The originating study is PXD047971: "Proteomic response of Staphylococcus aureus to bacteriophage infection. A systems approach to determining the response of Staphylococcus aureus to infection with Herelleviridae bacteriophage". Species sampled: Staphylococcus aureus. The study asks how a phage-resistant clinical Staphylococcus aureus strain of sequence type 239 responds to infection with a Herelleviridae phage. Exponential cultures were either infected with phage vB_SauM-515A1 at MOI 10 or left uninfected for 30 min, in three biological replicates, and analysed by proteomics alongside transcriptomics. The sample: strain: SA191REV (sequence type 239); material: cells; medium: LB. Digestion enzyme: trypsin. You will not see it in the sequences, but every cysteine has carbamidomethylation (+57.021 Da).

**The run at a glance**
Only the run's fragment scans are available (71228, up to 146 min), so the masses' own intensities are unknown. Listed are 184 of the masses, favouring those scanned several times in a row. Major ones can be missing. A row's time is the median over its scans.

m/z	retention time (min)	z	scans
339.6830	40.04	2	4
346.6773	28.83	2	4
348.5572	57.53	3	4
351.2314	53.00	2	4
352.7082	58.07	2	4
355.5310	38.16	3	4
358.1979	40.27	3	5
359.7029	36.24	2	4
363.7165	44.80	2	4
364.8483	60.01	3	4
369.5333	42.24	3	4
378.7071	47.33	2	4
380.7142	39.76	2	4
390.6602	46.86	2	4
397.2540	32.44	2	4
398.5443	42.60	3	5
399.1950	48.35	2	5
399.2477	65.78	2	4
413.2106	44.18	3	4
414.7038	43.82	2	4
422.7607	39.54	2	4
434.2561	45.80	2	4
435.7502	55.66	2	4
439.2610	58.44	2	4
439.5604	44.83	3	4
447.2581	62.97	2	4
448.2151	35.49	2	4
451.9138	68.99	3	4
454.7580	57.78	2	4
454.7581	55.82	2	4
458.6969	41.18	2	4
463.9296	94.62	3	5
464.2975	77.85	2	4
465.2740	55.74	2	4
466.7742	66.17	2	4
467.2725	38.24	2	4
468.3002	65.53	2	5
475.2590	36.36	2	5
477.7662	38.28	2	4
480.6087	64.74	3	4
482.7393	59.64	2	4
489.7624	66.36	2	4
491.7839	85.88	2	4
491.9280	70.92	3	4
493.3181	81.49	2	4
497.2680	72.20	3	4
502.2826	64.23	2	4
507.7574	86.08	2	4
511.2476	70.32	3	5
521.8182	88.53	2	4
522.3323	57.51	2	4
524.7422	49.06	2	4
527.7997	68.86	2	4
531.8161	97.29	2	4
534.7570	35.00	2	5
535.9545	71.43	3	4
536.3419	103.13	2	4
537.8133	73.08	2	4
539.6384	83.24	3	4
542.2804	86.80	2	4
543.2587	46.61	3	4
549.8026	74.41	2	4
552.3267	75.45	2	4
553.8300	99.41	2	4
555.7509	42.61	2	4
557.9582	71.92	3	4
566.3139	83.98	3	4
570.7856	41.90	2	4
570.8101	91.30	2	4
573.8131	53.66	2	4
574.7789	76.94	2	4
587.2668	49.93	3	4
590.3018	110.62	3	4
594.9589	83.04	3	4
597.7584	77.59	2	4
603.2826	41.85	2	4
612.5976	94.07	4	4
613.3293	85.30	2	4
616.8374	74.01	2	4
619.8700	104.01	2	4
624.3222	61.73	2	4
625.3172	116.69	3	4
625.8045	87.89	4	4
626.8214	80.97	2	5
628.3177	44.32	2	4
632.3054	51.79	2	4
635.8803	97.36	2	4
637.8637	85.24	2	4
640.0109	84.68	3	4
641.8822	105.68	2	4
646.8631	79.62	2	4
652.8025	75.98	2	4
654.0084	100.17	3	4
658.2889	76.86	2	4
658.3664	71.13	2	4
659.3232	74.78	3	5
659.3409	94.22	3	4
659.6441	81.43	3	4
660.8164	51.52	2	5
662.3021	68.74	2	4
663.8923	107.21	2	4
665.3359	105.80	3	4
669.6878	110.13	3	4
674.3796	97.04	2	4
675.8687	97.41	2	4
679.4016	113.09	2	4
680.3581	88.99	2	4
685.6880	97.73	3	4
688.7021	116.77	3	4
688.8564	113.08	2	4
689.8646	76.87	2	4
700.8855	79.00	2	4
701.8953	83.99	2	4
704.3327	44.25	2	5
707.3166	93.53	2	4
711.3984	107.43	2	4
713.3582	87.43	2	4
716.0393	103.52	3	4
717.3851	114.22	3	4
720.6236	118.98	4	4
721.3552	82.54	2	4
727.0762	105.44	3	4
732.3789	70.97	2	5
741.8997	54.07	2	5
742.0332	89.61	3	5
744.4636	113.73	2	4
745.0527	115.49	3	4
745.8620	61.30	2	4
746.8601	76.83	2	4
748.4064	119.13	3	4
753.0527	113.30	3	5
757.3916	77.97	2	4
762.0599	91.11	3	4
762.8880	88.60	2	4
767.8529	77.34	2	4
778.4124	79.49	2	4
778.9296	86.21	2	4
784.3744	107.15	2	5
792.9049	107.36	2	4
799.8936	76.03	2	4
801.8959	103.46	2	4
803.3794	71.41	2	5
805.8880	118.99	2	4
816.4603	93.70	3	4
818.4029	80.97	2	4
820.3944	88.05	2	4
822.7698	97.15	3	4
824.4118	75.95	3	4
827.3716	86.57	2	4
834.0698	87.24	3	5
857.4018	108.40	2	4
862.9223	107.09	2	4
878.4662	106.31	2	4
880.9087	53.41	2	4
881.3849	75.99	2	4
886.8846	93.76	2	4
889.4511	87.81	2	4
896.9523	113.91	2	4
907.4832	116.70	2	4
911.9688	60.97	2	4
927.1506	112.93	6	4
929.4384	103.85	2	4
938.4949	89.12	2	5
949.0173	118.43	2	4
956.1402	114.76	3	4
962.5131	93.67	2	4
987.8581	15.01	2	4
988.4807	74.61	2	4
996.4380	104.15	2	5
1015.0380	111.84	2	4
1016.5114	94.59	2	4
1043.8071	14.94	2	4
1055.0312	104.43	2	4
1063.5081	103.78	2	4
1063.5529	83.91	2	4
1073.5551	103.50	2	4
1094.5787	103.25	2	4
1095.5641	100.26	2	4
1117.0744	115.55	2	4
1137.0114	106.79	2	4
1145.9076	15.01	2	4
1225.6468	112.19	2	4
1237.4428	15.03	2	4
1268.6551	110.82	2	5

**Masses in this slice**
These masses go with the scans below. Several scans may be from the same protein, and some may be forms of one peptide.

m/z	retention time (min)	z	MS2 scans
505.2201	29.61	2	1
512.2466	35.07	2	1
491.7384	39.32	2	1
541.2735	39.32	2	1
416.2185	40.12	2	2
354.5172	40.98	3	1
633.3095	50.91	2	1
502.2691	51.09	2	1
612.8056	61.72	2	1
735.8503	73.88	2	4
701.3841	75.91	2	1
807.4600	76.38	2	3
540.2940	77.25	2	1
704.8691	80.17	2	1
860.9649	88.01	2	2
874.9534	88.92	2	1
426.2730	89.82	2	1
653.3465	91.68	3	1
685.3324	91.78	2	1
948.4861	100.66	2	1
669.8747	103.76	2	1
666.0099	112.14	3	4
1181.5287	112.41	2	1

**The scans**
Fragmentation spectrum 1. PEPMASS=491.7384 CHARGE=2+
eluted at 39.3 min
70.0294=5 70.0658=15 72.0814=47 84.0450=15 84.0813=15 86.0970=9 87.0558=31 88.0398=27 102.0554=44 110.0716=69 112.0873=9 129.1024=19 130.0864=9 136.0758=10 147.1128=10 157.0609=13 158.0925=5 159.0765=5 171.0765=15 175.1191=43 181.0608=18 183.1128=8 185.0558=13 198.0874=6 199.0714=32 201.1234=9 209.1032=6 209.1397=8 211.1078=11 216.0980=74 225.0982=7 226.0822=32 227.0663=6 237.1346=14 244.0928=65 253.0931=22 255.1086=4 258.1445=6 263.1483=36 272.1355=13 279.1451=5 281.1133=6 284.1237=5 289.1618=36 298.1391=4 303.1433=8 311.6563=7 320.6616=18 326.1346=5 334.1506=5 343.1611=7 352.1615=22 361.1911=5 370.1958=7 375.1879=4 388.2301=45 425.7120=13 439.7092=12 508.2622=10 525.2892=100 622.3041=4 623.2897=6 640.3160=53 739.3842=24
Top hit: NEVDHVNR
P(correct): 99%
Annotation:
72.0814	V immonium
84.0450	E-H2O immonium
87.0558	a1
88.0398	D immonium
102.0554	E immonium
110.0716	H immonium
112.0873	R-NH3 immonium
158.0925	y1-NH3
175.1191	y1
209.1397	int(HV-CO)
216.0980	a2
225.0982	int(DH-CO)
226.0822	b2-H2O
227.0663	b2-NH3
237.1346	int(HV)
244.0928	b2
253.0931	int(DH)
263.1483	y4²⁺
272.1355	y2-NH3
289.1618	y2
311.6563	y5-H2O²⁺
320.6616	y5²⁺
326.1346	b3-NH3
343.1611	b3
352.1615	int(VDH)
361.1911	y6-H2O²⁺
370.1958	y6²⁺
388.2301	y3
425.7120	y7-H2O²⁺
508.2622	y4-NH3
525.2892	y4
622.3041	y5-H2O
623.2897	y5-NH3
640.3160	y5
739.3842	y6

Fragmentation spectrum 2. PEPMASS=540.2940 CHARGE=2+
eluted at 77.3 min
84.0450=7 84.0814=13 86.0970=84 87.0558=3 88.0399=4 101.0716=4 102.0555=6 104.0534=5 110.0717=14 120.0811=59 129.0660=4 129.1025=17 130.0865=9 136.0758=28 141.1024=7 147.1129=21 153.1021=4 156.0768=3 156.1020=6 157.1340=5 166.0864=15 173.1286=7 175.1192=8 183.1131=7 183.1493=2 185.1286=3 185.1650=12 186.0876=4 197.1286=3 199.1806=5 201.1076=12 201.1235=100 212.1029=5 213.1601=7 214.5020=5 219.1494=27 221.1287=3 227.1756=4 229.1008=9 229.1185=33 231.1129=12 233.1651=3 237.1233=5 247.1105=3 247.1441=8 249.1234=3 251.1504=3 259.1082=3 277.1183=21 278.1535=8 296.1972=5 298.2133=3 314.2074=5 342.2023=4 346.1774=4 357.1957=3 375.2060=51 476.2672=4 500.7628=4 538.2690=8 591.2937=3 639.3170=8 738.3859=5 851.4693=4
Top hit: DILVTYPMK
P(correct): 99%
Annotation:
84.0814	K-NH3 immonium
86.0970	L/I immonium
88.0399	a1
104.0534	M immonium
129.1025	y1-H2O
130.0865	y1-NH3
136.0758	Y immonium
147.1129	y1
185.1650	int(LV-CO)
199.1806	int(IL-CO)
201.1076	int(PM-CO)
201.1235	a2
213.1601	int(LV)
227.1756	int(IL)
229.1008	int(PM)
229.1185	b2
278.1535	y2
314.2074	a3
342.2023	b3
357.1957	y3-H2O
375.2060	y3
538.2690	y4
639.3170	y5
738.3859	y6
851.4693	y7

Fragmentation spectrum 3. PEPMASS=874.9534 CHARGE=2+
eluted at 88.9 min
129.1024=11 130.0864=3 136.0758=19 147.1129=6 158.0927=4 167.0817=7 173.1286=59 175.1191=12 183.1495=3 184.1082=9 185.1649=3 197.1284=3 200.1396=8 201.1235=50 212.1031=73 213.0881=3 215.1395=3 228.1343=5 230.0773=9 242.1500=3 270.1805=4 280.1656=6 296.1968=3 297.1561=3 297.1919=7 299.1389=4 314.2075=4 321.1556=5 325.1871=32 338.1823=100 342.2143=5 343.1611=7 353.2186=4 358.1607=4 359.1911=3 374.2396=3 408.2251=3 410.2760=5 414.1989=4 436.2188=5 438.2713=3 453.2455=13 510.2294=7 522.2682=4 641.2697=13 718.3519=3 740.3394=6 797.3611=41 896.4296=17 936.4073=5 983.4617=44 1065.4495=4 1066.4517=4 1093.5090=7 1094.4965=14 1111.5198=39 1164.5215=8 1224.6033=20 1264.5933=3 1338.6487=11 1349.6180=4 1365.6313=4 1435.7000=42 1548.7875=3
Top hit: TVLPNIQSVGVMGDYR
P(correct): 99%
Annotation:
136.0758	Y immonium
158.0927	y1-NH3
173.1286	a2
175.1191	y1
184.1082	int(PN-CO)
200.1396	int(NI-CO)
201.1235	b2
212.1031	int(PN)
228.1343	int(NI)
242.1500	int(IQ)
296.1968	b3-H2O
314.2075	b3
321.1556	y2-NH3
325.1871	int(LPN)
338.1823	y2
438.2713	int(LPNI)
453.2455	int(PNIQ)
510.2294	y4
641.2697	y5
718.3519	y13²⁺
740.3394	y6
797.3611	y7
896.4296	y8
983.4617	y9
1093.5090	y10-H2O
1094.4965	y10-NH3
1111.5198	y10
1224.6033	y11
1338.6487	y12
1435.7000	y13
1548.7875	y14

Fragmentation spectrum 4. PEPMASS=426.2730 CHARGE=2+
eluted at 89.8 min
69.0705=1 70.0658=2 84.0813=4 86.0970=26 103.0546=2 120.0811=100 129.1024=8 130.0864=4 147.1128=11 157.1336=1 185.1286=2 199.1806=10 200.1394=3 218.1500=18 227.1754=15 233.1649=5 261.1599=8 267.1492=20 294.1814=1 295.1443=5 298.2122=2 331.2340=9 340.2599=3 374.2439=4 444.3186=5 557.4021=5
Top hit: FFIIIAK
P(correct): 95%
Annotation:
84.0813	K-NH3 immonium
86.0970	L/I immonium
120.0811	F immonium
129.1024	y1-H2O
130.0864	y1-NH3
147.1128	y1
157.1336	int(IA-CO)
185.1286	int(IA)
199.1806	int(II-CO)
200.1394	y2-H2O
218.1500	y2
227.1754	int(II)
233.1649	int(FI-CO)
261.1599	int(FI)
267.1492	a2
295.1443	b2
298.2122	int(IIA)
331.2340	y3
340.2599	int(III)
374.2439	int(FII)
444.3186	y4
557.4021	y5

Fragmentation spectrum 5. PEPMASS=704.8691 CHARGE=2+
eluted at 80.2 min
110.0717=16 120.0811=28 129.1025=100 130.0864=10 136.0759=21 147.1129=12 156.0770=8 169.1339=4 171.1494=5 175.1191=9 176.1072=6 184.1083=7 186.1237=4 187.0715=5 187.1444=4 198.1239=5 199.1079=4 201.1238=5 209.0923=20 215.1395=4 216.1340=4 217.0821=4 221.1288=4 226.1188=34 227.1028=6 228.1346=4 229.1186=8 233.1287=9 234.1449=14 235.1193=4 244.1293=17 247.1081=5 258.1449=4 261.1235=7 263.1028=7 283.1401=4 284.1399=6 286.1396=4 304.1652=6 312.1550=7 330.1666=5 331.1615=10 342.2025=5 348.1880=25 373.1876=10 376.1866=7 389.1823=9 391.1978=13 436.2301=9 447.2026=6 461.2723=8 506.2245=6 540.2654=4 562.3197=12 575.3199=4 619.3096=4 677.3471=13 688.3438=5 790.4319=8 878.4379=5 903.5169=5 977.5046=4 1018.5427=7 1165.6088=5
Top hit: DKFDLLDTINSK
P(correct): 99%
Annotation:
120.0811	F immonium
129.1025	y1-H2O
130.0864	y1-NH3
147.1129	y1
187.1444	int(TI-CO)
201.1238	int(DL-CO)
215.1395	int(TI)
216.1340	a2
217.0821	int(DT)
226.1188	b2-H2O
227.1028	b2-NH3
228.1346	int(IN)
229.1186	int(DL)
234.1449	y2
244.1293	b2
263.1028	int(FD)
312.1550	int(LDT-H2O)
330.1666	int(LDT)
331.1615	y3-NH3
342.2025	int(DLL)
348.1880	y3
373.1876	b3-H2O
376.1866	int(FDL)
391.1978	b3
461.2723	y4
506.2245	b4
562.3197	y5
619.3096	b5
677.3471	y6
790.4319	y7
903.5169	y8
1018.5427	y9
1165.6088	y10

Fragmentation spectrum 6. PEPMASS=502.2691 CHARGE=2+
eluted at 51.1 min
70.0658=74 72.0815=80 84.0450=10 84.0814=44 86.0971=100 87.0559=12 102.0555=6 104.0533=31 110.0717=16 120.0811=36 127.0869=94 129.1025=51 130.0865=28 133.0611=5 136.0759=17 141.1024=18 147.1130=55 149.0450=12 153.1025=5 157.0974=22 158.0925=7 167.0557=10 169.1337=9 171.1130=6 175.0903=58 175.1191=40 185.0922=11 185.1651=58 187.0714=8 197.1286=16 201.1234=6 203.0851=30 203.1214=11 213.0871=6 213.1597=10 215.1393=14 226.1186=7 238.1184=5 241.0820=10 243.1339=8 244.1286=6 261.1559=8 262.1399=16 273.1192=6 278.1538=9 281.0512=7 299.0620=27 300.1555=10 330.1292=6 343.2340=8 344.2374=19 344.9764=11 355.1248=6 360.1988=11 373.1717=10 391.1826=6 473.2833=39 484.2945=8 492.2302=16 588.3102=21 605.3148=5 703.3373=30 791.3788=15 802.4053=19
Top hit: VLGEITEDK
P(correct): 99%
Annotation:
72.0815	V immonium
84.0450	E-H2O immonium
84.0814	K-NH3 immonium
86.0971	L/I immonium
102.0555	E immonium
129.1025	y1-H2O
130.0865	y1-NH3
147.1130	y1
185.1651	a2
213.1597	b2
244.1286	y2-H2O
262.1399	y2
300.1555	int(LGE)
373.1717	y3-H2O
391.1826	y3
492.2302	y4
605.3148	y5
791.3788	y7

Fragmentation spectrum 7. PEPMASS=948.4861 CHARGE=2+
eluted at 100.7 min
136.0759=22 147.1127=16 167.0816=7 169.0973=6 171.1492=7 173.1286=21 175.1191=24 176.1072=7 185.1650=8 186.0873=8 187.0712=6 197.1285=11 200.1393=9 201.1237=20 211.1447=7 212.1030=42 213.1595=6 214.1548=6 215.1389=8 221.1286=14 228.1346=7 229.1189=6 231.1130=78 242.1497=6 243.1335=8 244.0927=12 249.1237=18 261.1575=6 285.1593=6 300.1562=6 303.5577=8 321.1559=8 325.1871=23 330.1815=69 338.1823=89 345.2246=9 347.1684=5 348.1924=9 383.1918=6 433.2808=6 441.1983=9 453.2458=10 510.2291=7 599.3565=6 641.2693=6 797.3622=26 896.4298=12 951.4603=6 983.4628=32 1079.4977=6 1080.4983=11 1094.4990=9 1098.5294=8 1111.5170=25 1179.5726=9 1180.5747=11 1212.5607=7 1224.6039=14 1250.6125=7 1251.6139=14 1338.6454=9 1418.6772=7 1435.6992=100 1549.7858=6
Relative to scan 3, this peptide measures about 147.07 Da heavier. The peaks in common include that scan's y5, y7, y8, y9, y10, y11, y12 and y13. Moved by the same mass: scan 3's b2 to 348.1924 (b3 here).
Top hit: FTVLPNIQSVGVMGDYR
P(correct): 99%
Annotation:
136.0759	Y immonium
173.1286	int(TV-CO)
175.1191	y1
185.1650	int(VL-CO)
200.1393	int(NI-CO)
201.1237	int(TV)
211.1447	int(LP)
212.1030	int(PN)
213.1595	int(VL)
214.1548	int(IQ-CO)
221.1286	a2
228.1346	int(NI)
231.1130	b2-H2O
242.1497	int(IQ)
249.1237	b2
321.1559	y2-NH3
325.1871	int(LPN)
330.1815	b3-H2O
338.1823	y2
348.1924	b3
453.2458	int(PNIQ)
510.2291	y4
641.2693	y5
797.3622	y7
896.4298	y8
983.4628	y9
1094.4990	y10-NH3
1111.5170	y10
1224.6039	y11
1338.6454	y12
1418.6772	y13-NH3
1435.6992	y13

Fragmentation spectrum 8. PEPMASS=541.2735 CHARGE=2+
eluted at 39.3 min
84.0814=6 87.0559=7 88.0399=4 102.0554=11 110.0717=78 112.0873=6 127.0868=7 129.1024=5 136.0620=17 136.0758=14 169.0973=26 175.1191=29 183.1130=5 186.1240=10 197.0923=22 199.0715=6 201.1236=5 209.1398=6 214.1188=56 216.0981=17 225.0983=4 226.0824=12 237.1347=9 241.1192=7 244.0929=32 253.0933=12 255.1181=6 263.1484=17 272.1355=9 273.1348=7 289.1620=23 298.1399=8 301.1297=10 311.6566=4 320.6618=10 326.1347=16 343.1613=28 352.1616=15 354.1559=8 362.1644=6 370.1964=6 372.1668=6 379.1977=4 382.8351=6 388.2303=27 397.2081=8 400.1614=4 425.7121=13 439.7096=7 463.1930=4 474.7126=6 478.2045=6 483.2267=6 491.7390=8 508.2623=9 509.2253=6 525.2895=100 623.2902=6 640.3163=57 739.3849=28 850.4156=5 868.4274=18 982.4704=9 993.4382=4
Compared with scan 1, this peptide measures about 99.07 Da heavier. Recurring here: scan 1's y2, y3, y4, y4²⁺, y5, y5²⁺, y6 and y6²⁺. Moved by the same mass: scan 1's b2 to 343.1613 (b3 here).
Top hit: VNEVDHVNR
P(correct): 99%
Annotation:
87.0559	N immonium
88.0399	D immonium
102.0554	E immonium
110.0717	H immonium
112.0873	R-NH3 immonium
175.1191	y1
186.1240	a2
197.0923	b2-NH3
209.1398	int(HV-CO)
214.1188	b2
216.0981	int(NE-CO)
225.0983	int(DH-CO)
226.0824	int(NE-H2O)
237.1347	int(HV)
244.0929	int(NE)
253.0933	int(DH)
263.1484	y4²⁺
272.1355	y2-NH3
289.1620	y2
311.6566	y5-H2O²⁺
320.6618	y5²⁺
326.1347	b3-NH3
343.1613	b3
352.1616	int(VDH)
370.1964	y6²⁺
388.2303	y3
425.7121	y7-H2O²⁺
483.2267	y8-NH3²⁺
491.7390	y8²⁺
508.2623	y4-NH3
525.2895	y4
623.2902	y5-NH3
640.3163	y5
739.3849	y6
850.4156	y7-H2O
868.4274	y7
982.4704	y8

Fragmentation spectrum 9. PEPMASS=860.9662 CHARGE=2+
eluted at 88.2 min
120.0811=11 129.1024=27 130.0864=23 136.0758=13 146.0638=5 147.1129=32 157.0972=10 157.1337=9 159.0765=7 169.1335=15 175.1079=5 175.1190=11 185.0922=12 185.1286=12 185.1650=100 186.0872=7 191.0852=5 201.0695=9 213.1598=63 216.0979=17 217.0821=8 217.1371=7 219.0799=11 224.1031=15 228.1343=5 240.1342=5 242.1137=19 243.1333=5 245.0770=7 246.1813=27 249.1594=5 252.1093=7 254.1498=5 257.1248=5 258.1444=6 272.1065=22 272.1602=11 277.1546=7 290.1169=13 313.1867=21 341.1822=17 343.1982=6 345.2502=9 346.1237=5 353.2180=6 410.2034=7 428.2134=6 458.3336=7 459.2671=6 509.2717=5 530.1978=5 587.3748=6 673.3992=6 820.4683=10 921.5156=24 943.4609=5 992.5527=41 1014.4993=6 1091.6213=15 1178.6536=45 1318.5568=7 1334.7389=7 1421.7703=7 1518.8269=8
Top hit: TTPSGVSVATFTLAVNR
P(correct): 99%
Annotation:
120.0811	F immonium
175.1079	a2
175.1190	y1
185.0922	b2-H2O
224.1031	int(PSG-H2O)
240.1342	int(SVA-H2O)
242.1137	int(PSG)
258.1444	int(SVA)
272.1602	a3
341.1822	int(PSGV)
343.1982	int(GVSV)
428.2134	int(PSGVS)
459.2671	y4
673.3992	y6
820.4683	y7
921.5156	y8
992.5527	y9
1091.6213	y10
1178.6536	y11
1334.7389	y13
1421.7703	y14
1518.8269	y15

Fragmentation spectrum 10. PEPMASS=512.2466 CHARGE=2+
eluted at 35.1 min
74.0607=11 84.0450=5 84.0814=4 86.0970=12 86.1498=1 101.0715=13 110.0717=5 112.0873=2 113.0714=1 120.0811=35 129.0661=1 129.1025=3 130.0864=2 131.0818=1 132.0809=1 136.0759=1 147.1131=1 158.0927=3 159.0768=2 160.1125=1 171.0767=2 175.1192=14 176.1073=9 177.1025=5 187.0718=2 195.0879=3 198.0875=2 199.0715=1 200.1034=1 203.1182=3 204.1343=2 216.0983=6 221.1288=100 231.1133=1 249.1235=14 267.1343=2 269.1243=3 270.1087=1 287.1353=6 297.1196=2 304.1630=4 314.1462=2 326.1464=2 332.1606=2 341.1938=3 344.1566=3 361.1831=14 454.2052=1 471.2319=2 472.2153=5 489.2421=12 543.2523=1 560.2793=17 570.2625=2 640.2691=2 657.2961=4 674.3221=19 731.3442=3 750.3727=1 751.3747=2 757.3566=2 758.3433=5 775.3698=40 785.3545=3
Top hit: TFTNAQGER
P(correct): 99%
Annotation:
74.0607	a1
84.0450	E-H2O immonium
101.0715	Q immonium
112.0873	R-NH3 immonium
120.0811	F immonium
158.0927	y1-NH3
159.0768	int(GE-CO)
175.1192	y1
187.0718	int(GE)
198.0875	int(TN-H2O)
200.1034	int(AQ)
216.0983	int(TN)
221.1288	a2
231.1133	b2-H2O
249.1235	b2
287.1353	y2-NH3
304.1630	y2
314.1462	int(NAQ)
332.1606	b3-H2O
344.1566	y3-NH3
361.1831	y3
471.2319	y4-H2O
472.2153	y4-NH3
489.2421	y4
543.2523	y5-NH3
560.2793	y5
657.2961	y6-NH3
674.3221	y6
757.3566	y7-H2O
758.3433	y7-NH3
775.3698	y7

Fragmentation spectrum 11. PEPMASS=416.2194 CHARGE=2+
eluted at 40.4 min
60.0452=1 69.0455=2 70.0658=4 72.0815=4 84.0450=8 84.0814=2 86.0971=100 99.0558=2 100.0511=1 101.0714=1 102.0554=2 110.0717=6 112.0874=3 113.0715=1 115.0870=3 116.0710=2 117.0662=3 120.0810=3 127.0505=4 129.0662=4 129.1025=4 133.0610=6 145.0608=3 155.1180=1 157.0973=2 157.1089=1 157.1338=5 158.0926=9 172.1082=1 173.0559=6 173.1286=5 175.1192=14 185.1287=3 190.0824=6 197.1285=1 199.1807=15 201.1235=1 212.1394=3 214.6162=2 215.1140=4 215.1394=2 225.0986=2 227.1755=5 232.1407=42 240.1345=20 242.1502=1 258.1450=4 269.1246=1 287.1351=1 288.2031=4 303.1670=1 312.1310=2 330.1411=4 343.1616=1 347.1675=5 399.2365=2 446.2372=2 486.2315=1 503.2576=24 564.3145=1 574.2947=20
Top hit: GSLAGVDGR
P(correct): 99%
Annotation:
60.0452	S immonium
72.0815	V immonium
86.0971	L/I immonium
101.0714	int(AG-CO)
112.0874	R-NH3 immonium
117.0662	a2
127.0505	b2-H2O
129.0662	int(AG)
129.1025	int(GV-CO)
145.0608	b2
157.0973	int(GV)
157.1089	y1-H2O
157.1338	int(LA-CO)
158.0926	y1-NH3
173.0559	int(DG)
173.1286	int(SL-CO)
175.1192	y1
185.1287	int(LA)
201.1235	int(SL)
214.6162	y4-H2O²⁺
215.1140	y2-NH3
232.1407	y2
240.1345	b3-H2O
242.1502	int(LAG)
258.1450	b3
330.1411	y3-NH3
343.1616	int(AGVD)
347.1675	y3
446.2372	y4
486.2315	y5-NH3
503.2576	y5
574.2947	y6

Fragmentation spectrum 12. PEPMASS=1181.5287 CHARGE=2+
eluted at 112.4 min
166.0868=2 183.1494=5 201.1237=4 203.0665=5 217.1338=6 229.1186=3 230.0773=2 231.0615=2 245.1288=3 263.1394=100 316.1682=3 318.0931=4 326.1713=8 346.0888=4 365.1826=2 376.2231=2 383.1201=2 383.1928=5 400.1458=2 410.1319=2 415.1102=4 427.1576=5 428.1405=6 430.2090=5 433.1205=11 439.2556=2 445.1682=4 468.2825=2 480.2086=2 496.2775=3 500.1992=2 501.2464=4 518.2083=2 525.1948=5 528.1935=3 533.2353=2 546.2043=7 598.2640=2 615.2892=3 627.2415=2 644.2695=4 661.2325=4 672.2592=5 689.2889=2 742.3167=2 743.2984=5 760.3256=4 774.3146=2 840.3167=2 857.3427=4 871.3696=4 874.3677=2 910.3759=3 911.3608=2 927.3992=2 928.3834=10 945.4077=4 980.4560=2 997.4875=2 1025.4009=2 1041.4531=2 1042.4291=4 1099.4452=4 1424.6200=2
Top hit: QSDNPFANANGPIDISDDDLPF
P(correct): 90%
Annotation:
166.0868	y1
201.1237	int(IS)
203.0665	int(SD)
229.1186	int(ID)
230.0773	int(DN)
231.0615	int(DD)
245.1288	y2-H2O
263.1394	y2
316.1682	int(PFA)
318.0931	int(SDD)
326.1713	int(PID)
346.0888	int(DDD)
376.2231	y3
383.1928	int(GPID)
427.1576	b4-H2O
428.1405	b4-NH3
430.2090	int(NPFA)
433.1205	int(SDDD)
439.2556	int(PIDI)
445.1682	b4
501.2464	int(PFANA)
525.1948	b5-NH3
615.2892	int(PFANAN)
672.2592	b6-NH3
689.2889	b6
742.3167	b7-H2O
743.2984	b7-NH3
760.3256	b7
857.3427	b8-NH3
874.3677	b8
927.3992	b9-H2O
928.3834	b9-NH3
945.4077	b9
1042.4291	b10-NH3
1099.4452	b11-NH3
1424.6200	b14-NH3

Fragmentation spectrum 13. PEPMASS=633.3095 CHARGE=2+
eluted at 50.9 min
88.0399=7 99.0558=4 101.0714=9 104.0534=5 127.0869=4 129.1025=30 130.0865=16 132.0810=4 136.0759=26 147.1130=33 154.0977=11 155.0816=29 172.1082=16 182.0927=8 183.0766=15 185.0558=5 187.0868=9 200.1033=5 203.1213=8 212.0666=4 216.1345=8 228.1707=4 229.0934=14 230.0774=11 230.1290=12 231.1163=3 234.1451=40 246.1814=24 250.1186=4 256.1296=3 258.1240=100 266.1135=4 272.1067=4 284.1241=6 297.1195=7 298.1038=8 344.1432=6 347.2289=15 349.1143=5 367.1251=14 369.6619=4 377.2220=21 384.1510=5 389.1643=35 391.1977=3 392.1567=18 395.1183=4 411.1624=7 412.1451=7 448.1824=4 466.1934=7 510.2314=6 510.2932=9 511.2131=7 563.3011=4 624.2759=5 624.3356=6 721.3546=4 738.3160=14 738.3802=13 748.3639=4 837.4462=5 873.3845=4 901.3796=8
Top hit: QADNVNNYLSK
P(correct): 99%
Annotation:
88.0399	D immonium
101.0714	a1
129.1025	y1-H2O
130.0865	y1-NH3
136.0759	Y immonium
147.1130	y1
172.1082	a2
182.0927	b2-H2O
183.0766	b2-NH3
200.1033	b2
216.1345	y2-H2O
229.0934	int(NN)
230.0774	int(DN)
234.1451	y2
297.1195	b3-H2O
298.1038	b3-NH3
347.2289	y3
391.1977	int(NYL)
392.1567	int(NNY)
411.1624	b4-H2O
412.1451	b4-NH3
510.2314	b5-H2O
510.2932	y4
511.2131	b5-NH3
624.2759	b6-H2O
624.3356	y5
721.3546	y6-NH3
738.3160	b7-H2O
738.3802	y6
837.4462	y7
901.3796	b8-H2O

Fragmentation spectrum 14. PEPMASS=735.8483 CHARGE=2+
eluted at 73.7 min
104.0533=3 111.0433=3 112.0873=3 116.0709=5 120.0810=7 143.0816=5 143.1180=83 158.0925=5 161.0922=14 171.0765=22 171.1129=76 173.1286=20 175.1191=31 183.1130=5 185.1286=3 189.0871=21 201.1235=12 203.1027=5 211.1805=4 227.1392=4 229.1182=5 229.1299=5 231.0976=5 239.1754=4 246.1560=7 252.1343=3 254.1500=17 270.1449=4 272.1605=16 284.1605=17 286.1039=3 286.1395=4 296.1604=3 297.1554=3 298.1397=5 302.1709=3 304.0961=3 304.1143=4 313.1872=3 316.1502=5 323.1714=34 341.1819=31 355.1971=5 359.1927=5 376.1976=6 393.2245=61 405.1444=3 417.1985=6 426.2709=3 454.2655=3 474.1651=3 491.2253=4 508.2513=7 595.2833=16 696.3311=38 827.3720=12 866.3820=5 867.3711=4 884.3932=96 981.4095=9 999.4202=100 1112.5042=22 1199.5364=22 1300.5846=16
Top hit: AVTSIDGMTSDFAR
P(correct): 99%
Annotation:
104.0533	M immonium
112.0873	R-NH3 immonium
120.0810	F immonium
143.1180	a2
158.0925	y1-NH3
161.0922	int(TS-CO)
171.0765	int(TS-H2O)
171.1129	b2
173.1286	int(VT-CO)
175.1191	y1
183.1130	int(VT-H2O)
189.0871	int(TS)
201.1235	int(VT)
229.1182	int(ID)
229.1299	y2-NH3
246.1560	y2
254.1500	b3-H2O
272.1605	b3
284.1605	int(TSI-H2O)
286.1039	int(TSD-H2O)
286.1395	int(IDG)
298.1397	int(SID-H2O)
302.1709	int(TSI)
304.0961	int(DGM)
304.1143	int(TSD)
316.1502	int(SID)
341.1819	b4-H2O
359.1927	b4
376.1976	y3-NH3
393.2245	y3
405.1444	int(DGMT)
417.1985	int(TSID)
454.2655	b5-H2O
491.2253	y4-NH3
508.2513	y4
595.2833	y5
696.3311	y6
827.3720	y7
866.3820	y8-H2O
867.3711	y8-NH3
884.3932	y8
981.4095	y9-H2O
999.4202	y9
1112.5042	y10
1199.5364	y11
1300.5846	y12

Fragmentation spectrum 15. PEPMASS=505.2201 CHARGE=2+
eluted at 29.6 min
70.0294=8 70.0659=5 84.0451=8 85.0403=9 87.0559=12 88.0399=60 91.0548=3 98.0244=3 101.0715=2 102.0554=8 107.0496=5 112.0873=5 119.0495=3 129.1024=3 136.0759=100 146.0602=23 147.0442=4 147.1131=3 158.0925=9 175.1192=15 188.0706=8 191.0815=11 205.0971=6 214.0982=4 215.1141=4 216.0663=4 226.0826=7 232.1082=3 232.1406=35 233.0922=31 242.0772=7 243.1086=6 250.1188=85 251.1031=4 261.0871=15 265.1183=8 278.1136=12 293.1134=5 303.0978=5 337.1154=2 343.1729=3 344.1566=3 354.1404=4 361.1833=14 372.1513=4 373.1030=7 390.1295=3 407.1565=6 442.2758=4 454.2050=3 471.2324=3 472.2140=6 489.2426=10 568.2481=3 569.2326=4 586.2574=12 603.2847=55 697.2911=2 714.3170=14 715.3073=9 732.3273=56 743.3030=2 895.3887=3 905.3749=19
Top hit: NYENQEGR
P(correct): 99%
Annotation:
84.0451	E-H2O immonium
87.0559	a1
101.0715	Q immonium
102.0554	E immonium
112.0873	R-NH3 immonium
136.0759	Y immonium
158.0925	y1-NH3
175.1192	y1
215.1141	y2-NH3
232.1406	y2
243.1086	int(NQ)
250.1188	a2
261.0871	b2-NH3
265.1183	int(YE-CO)
278.1136	b2
293.1134	int(YE)
343.1729	y3-H2O
344.1566	y3-NH3
354.1404	int(ENQ-H2O)
361.1833	y3
372.1513	int(ENQ)
390.1295	b3-NH3
407.1565	b3
471.2324	y4-H2O
472.2140	y4-NH3
489.2426	y4
586.2574	y5-NH3
603.2847	y5
714.3170	y6-H2O
715.3073	y6-NH3
732.3273	y6
895.3887	y7

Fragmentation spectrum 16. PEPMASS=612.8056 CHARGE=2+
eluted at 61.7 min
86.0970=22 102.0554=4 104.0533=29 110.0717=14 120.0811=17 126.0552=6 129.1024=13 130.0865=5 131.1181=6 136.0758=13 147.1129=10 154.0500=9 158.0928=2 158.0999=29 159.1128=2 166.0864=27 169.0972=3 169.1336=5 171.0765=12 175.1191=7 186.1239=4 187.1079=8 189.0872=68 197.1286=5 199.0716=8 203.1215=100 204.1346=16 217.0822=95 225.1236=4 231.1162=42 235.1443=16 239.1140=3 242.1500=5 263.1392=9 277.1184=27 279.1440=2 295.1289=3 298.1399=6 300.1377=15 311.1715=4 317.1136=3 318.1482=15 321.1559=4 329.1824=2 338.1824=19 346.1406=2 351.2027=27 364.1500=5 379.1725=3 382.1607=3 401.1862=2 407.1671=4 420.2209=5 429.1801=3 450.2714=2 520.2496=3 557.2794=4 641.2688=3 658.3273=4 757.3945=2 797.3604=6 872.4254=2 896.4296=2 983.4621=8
Relative to scan 3, the neutral mass is about 524.30 Da lighter. The peaks in common include scan 3's y1, y2, y5, y7, y8 and y9.
Top hit: IQSVGVMGDYR
P(correct): 85%
Annotation:
86.0970	L/I immonium
104.0533	M immonium
136.0758	Y immonium
158.0928	y1-NH3
175.1191	y1
225.1236	b2-NH3
242.1500	b2
311.1715	b3-H2O
321.1559	y2-NH3
329.1824	b3
338.1824	y2
641.2688	y5
797.3604	y7
896.4296	y8
983.4621	y9

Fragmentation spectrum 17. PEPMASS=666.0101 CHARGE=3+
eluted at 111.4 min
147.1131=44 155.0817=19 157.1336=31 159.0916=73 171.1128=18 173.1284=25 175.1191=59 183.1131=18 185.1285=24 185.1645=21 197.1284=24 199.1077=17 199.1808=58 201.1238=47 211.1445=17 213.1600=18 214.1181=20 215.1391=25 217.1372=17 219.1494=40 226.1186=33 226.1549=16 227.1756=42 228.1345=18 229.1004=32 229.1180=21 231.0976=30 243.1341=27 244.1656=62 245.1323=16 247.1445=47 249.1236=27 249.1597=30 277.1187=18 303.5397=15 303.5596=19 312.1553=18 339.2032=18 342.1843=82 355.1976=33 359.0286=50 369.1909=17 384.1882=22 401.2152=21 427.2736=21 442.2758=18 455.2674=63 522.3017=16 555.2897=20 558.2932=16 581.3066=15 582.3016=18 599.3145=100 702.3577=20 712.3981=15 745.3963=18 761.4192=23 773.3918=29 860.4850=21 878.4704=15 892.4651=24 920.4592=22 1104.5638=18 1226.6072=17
Top hit: VFVTEVVCDSVQFLEPK
P(correct): 90%
Annotation:
147.1131	y1
219.1494	a2
226.1549	y2-H2O
244.1656	y2
247.1445	b2
355.1976	y3-H2O
558.2932	b5-H2O
761.4192	y6
860.4850	y7

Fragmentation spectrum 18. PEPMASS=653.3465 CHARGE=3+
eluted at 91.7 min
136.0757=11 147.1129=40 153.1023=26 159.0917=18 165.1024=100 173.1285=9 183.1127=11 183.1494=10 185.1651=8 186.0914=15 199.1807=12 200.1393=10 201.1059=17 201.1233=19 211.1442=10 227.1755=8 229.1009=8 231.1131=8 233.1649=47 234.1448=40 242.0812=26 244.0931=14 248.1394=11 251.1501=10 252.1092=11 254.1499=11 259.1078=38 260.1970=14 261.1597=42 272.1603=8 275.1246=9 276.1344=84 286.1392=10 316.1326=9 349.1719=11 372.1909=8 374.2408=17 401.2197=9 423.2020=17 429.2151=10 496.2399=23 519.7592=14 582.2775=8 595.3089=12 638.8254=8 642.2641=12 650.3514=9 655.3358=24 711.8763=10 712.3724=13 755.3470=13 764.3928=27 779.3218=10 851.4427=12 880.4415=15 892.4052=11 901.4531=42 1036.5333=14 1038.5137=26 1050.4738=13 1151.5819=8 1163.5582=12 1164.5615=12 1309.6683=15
Top hit: FQFLLSALHHNFENIK
P(correct): 99%
Annotation:
147.1129	y1
248.1394	a2
254.1499	int(LSA-H2O)
259.1078	b2-NH3
260.1970	y2
272.1603	int(LSA)
276.1344	b2
374.2408	y3
423.2020	b3
519.7592	y8²⁺
650.3514	y5
655.3358	y11²⁺
711.8763	y12²⁺
712.3724	y12²⁺ 13C
764.3928	y6
901.4531	y7
1038.5137	y8
1309.6683	y11

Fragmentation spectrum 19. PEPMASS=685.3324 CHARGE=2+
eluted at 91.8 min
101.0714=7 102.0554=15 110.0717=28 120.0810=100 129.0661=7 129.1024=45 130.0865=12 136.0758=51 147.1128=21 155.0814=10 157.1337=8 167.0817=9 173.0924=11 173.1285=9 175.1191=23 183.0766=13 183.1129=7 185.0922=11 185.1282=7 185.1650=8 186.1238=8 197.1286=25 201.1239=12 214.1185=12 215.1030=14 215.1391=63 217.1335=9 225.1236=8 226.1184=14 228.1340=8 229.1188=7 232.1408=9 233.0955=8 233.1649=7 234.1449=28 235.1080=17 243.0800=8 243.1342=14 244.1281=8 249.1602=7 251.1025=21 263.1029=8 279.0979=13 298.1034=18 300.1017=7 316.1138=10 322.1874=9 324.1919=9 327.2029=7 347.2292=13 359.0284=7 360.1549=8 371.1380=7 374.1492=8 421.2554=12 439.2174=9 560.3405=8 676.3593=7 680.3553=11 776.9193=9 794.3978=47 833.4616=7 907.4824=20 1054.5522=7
Top hit: EADFINCVVFR
P(correct): 99%
Annotation:
102.0554	a1
120.0810	F immonium
173.0924	a2
175.1191	y1
183.0766	b2-H2O
298.1034	b3-H2O
316.1138	b3
322.1874	y2
374.1492	int(NCV)
421.2554	y3
680.3553	y5
794.3978	y6
907.4824	y7
1054.5522	y8

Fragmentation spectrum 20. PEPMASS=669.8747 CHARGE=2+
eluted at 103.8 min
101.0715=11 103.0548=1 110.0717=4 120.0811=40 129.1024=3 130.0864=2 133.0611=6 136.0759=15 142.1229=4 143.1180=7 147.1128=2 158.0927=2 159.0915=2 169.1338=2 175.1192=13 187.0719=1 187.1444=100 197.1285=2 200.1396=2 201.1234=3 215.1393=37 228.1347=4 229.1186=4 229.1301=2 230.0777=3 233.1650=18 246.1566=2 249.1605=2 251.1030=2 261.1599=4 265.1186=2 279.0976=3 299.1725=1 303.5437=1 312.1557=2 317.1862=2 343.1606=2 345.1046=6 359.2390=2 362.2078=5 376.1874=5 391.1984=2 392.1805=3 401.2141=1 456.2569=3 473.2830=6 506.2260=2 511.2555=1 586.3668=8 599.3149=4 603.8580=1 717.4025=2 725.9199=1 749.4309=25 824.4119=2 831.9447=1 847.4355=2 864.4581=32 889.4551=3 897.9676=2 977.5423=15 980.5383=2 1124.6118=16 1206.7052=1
Top hit: TLFIDYINLAR
P(correct): 99%
Annotation:
120.0811	F immonium
136.0759	Y immonium
158.0927	y1-NH3
175.1192	y1
187.1444	a2
197.1285	b2-H2O
200.1396	int(IN-CO)
201.1234	int(ID-CO)
215.1393	b2
228.1347	int(IN)
229.1186	int(ID)
229.1301	y2-NH3
233.1650	int(LF-CO)
246.1566	y2
251.1030	int(DY-CO)
261.1599	int(LF)
279.0976	int(DY)
299.1725	int(NLA)
359.2390	y3
362.2078	b3
376.1874	int(FID)
391.1984	int(YIN)
392.1805	int(IDY)
456.2569	y4-NH3
473.2830	y4
506.2260	int(DYIN)
586.3668	y5
749.4309	y6
847.4355	y7-NH3
864.4581	y7
977.5423	y8
1124.6118	y9

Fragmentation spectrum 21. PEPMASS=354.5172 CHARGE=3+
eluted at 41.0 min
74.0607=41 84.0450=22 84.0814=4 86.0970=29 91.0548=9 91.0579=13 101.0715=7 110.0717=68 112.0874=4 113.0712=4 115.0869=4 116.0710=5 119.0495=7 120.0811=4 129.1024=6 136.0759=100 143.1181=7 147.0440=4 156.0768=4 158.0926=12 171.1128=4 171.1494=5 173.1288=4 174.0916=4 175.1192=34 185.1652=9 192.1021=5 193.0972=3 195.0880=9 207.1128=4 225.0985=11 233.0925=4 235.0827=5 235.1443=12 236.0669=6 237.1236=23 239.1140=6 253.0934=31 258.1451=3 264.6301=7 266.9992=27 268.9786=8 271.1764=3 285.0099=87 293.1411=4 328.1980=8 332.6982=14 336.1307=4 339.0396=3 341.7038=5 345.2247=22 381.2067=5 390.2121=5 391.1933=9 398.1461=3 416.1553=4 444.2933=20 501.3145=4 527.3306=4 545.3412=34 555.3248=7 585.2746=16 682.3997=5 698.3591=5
Top hit: TYDHTVGIR
P(correct): 99%
Annotation:
74.0607	a1
86.0970	L/I immonium
110.0717	H immonium
112.0874	R-NH3 immonium
136.0759	Y immonium
143.1181	int(GI-CO)
158.0926	y1-NH3
171.1128	int(GI)
175.1192	y1
225.0985	int(DH-CO)
237.1236	a2
239.1140	int(HT)
253.0934	int(DH)
258.1451	int(TVG)
271.1764	y2-NH3
328.1980	y3-NH3
332.6982	y6-H2O²⁺
341.7038	y6²⁺
345.2247	y3
390.2121	y7-H2O²⁺
416.1553	int(YDH)
444.2933	y4
527.3306	y5-H2O
545.3412	y5
682.3997	y6

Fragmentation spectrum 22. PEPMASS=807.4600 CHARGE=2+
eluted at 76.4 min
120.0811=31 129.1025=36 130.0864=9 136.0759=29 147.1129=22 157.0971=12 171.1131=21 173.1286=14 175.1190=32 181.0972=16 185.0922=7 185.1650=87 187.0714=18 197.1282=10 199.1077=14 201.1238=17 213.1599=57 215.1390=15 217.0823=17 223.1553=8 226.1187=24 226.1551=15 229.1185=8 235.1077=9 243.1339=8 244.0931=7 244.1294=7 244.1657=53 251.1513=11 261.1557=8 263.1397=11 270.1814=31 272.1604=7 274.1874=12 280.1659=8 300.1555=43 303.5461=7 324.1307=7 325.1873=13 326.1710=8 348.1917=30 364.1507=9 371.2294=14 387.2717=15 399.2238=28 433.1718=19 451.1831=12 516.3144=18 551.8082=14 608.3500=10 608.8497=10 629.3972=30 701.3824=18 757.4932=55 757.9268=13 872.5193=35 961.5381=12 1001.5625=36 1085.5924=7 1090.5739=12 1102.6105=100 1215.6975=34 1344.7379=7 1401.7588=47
Compared with scan 6, this peptide measures about 610.38 Da heavier. Shared peaks include scan 6's b2. Moved by the same mass: scan 6's y1 to 757.4932 (y6 here), y2 to 872.5193 (y7 here), y3 to 1001.5625 (y8 here), y4 to 1102.6105 (y9 here), y5 to 1215.6975 (y10 here).
Top hit: VLGEITEDKLEIVR
P(correct): 99%
Annotation:
171.1131	int(LG)
175.1190	y1
185.1650	a2
187.0714	int(GE)
197.1282	int(IT-H2O)
213.1599	b2
215.1390	int(IT)
243.1339	int(EI)
244.1294	int(DK)
270.1814	b3
274.1874	y2
300.1555	int(LGE)
371.2294	a4
387.2717	y3
399.2238	b4
516.3144	y4
551.8082	y9²⁺
608.3500	y10²⁺
608.8497	y10²⁺ 13C
629.3972	y5
701.3824	y12²⁺
757.4932	y6
757.9268	y13²⁺
872.5193	y7
1001.5625	y8
1085.5924	y9-NH3
1102.6105	y9
1215.6975	y10
1344.7379	y11
1401.7588	y12

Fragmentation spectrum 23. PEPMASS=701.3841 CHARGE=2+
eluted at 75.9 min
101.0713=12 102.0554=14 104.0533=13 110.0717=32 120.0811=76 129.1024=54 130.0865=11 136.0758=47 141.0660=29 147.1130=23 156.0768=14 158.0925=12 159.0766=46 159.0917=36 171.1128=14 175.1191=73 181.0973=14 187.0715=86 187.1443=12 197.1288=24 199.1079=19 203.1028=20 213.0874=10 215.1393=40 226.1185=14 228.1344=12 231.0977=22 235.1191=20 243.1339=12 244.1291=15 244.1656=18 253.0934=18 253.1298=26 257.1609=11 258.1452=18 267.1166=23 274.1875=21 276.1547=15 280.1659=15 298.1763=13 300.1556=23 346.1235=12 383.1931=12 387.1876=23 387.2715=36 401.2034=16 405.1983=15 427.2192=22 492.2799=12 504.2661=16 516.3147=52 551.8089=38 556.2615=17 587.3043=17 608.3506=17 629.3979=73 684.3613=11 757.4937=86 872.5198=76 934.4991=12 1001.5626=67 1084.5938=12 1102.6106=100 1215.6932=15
Against scan 22, the neutral mass is about 212.15 Da lighter. The peaks in common include that scan's y5, y6, y7, y8, y9, y9²⁺, y10 and y10²⁺. Moved by the same mass: that scan's b4 to 187.0715 (b2 here).
Top hit: GEITEDKLEIVR
P(correct): 99%
Annotation:
102.0554	E immonium
158.0925	y1-NH3
159.0766	a2
175.1191	y1
187.0715	b2
187.1443	int(IT-CO)
197.1288	int(IT-H2O)
203.1028	int(TE-CO)
213.0874	int(TE-H2O)
215.1393	int(IT)
231.0977	int(TE)
243.1339	int(EI)
244.1291	int(DK)
257.1609	y2-NH3
274.1875	y2
300.1556	b3
346.1235	int(TED)
383.1931	b4-H2O
387.1876	b7²⁺
387.2715	y3
401.2034	b4
492.2799	y8-H2O²⁺
516.3147	y4
551.8089	y9²⁺
608.3506	y10²⁺
629.3979	y5
757.4937	y6
872.5198	y7
1001.5626	y8
1084.5938	y9-H2O
1102.6106	y9
1215.6932	y10

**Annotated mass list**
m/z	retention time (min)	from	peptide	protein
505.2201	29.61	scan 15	NYENQEGR	ssbA
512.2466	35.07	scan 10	TFTNAQGER	ssbA (or a close relative)
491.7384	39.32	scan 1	NEVDHVNR	guaA
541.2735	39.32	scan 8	VNEVDHVNR	guaA
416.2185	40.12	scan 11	GSLAGVDGR	ssbA (or a close relative)
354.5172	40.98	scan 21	TYDHTVGIR	guaA
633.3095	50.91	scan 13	QADNVNNYLSK	ssbA
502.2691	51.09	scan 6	VLGEITEDK	guaA
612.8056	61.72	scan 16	IQSVGVMGDYR	guaA
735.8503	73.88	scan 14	AVTSIDGMTSDFAR	guaA
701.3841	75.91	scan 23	GEITEDKLEIVR	guaA
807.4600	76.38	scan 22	VLGEITEDKLEIVR	guaA
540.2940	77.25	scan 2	DILVTYPMK	TetR family transcriptional regulator (A0A5S9C511)
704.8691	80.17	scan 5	DKFDLLDTINSK	TetR family transcriptional regulator (A0A5S9C511)
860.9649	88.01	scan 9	TTPSGVSVATFTLAVNR	ssbA
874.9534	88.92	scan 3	TVLPNIQSVGVMGDYR	guaA
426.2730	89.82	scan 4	FFIIIAK	TetR family transcriptional regulator (A0A5S9C511)
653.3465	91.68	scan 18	FQFLLSALHHNFENIK	TetR family transcriptional regulator (A0A5S9C511)
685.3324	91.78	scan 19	EADFINCVVFR	ssbA
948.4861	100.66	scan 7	FTVLPNIQSVGVMGDYR	guaA
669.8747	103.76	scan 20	TLFIDYINLAR	TetR family transcriptional regulator (A0A5S9C511)
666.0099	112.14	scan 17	VFVTEVVCDSVQFLEPK	ssbA
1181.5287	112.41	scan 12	QSDNPFANANGPIDISDDDLPF	ssbA

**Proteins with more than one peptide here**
- Scans 1, 3, 6, 7, 8, 14, 16, 21, 22 and 23: 10 peptides of GMP synthase [glutamine-hydrolyzing] (guaA, P64296). These scans cover residues 400-413, 436-475 and 489-497 of its 513 residues.
- Scans 2, 4, 5, 18 and 20: 5 peptides of TetR family transcriptional regulator (TMSFP482_22250, A0A5S9C511). These scans cover residues 47-58, 63-78, 87-93 and 104-123 of its 184 residues.
- Scans 9, 10, 11, 12, 13, 15, 17 and 19: 8 peptides of Single-stranded DNA-binding protein (ssbA, A0A0D1JHQ1). These scans cover residues 19-55, 57-76, 81-88, 90-106 and 146-167 of its 167 residues. 2 of the peptides could also come from a close relative.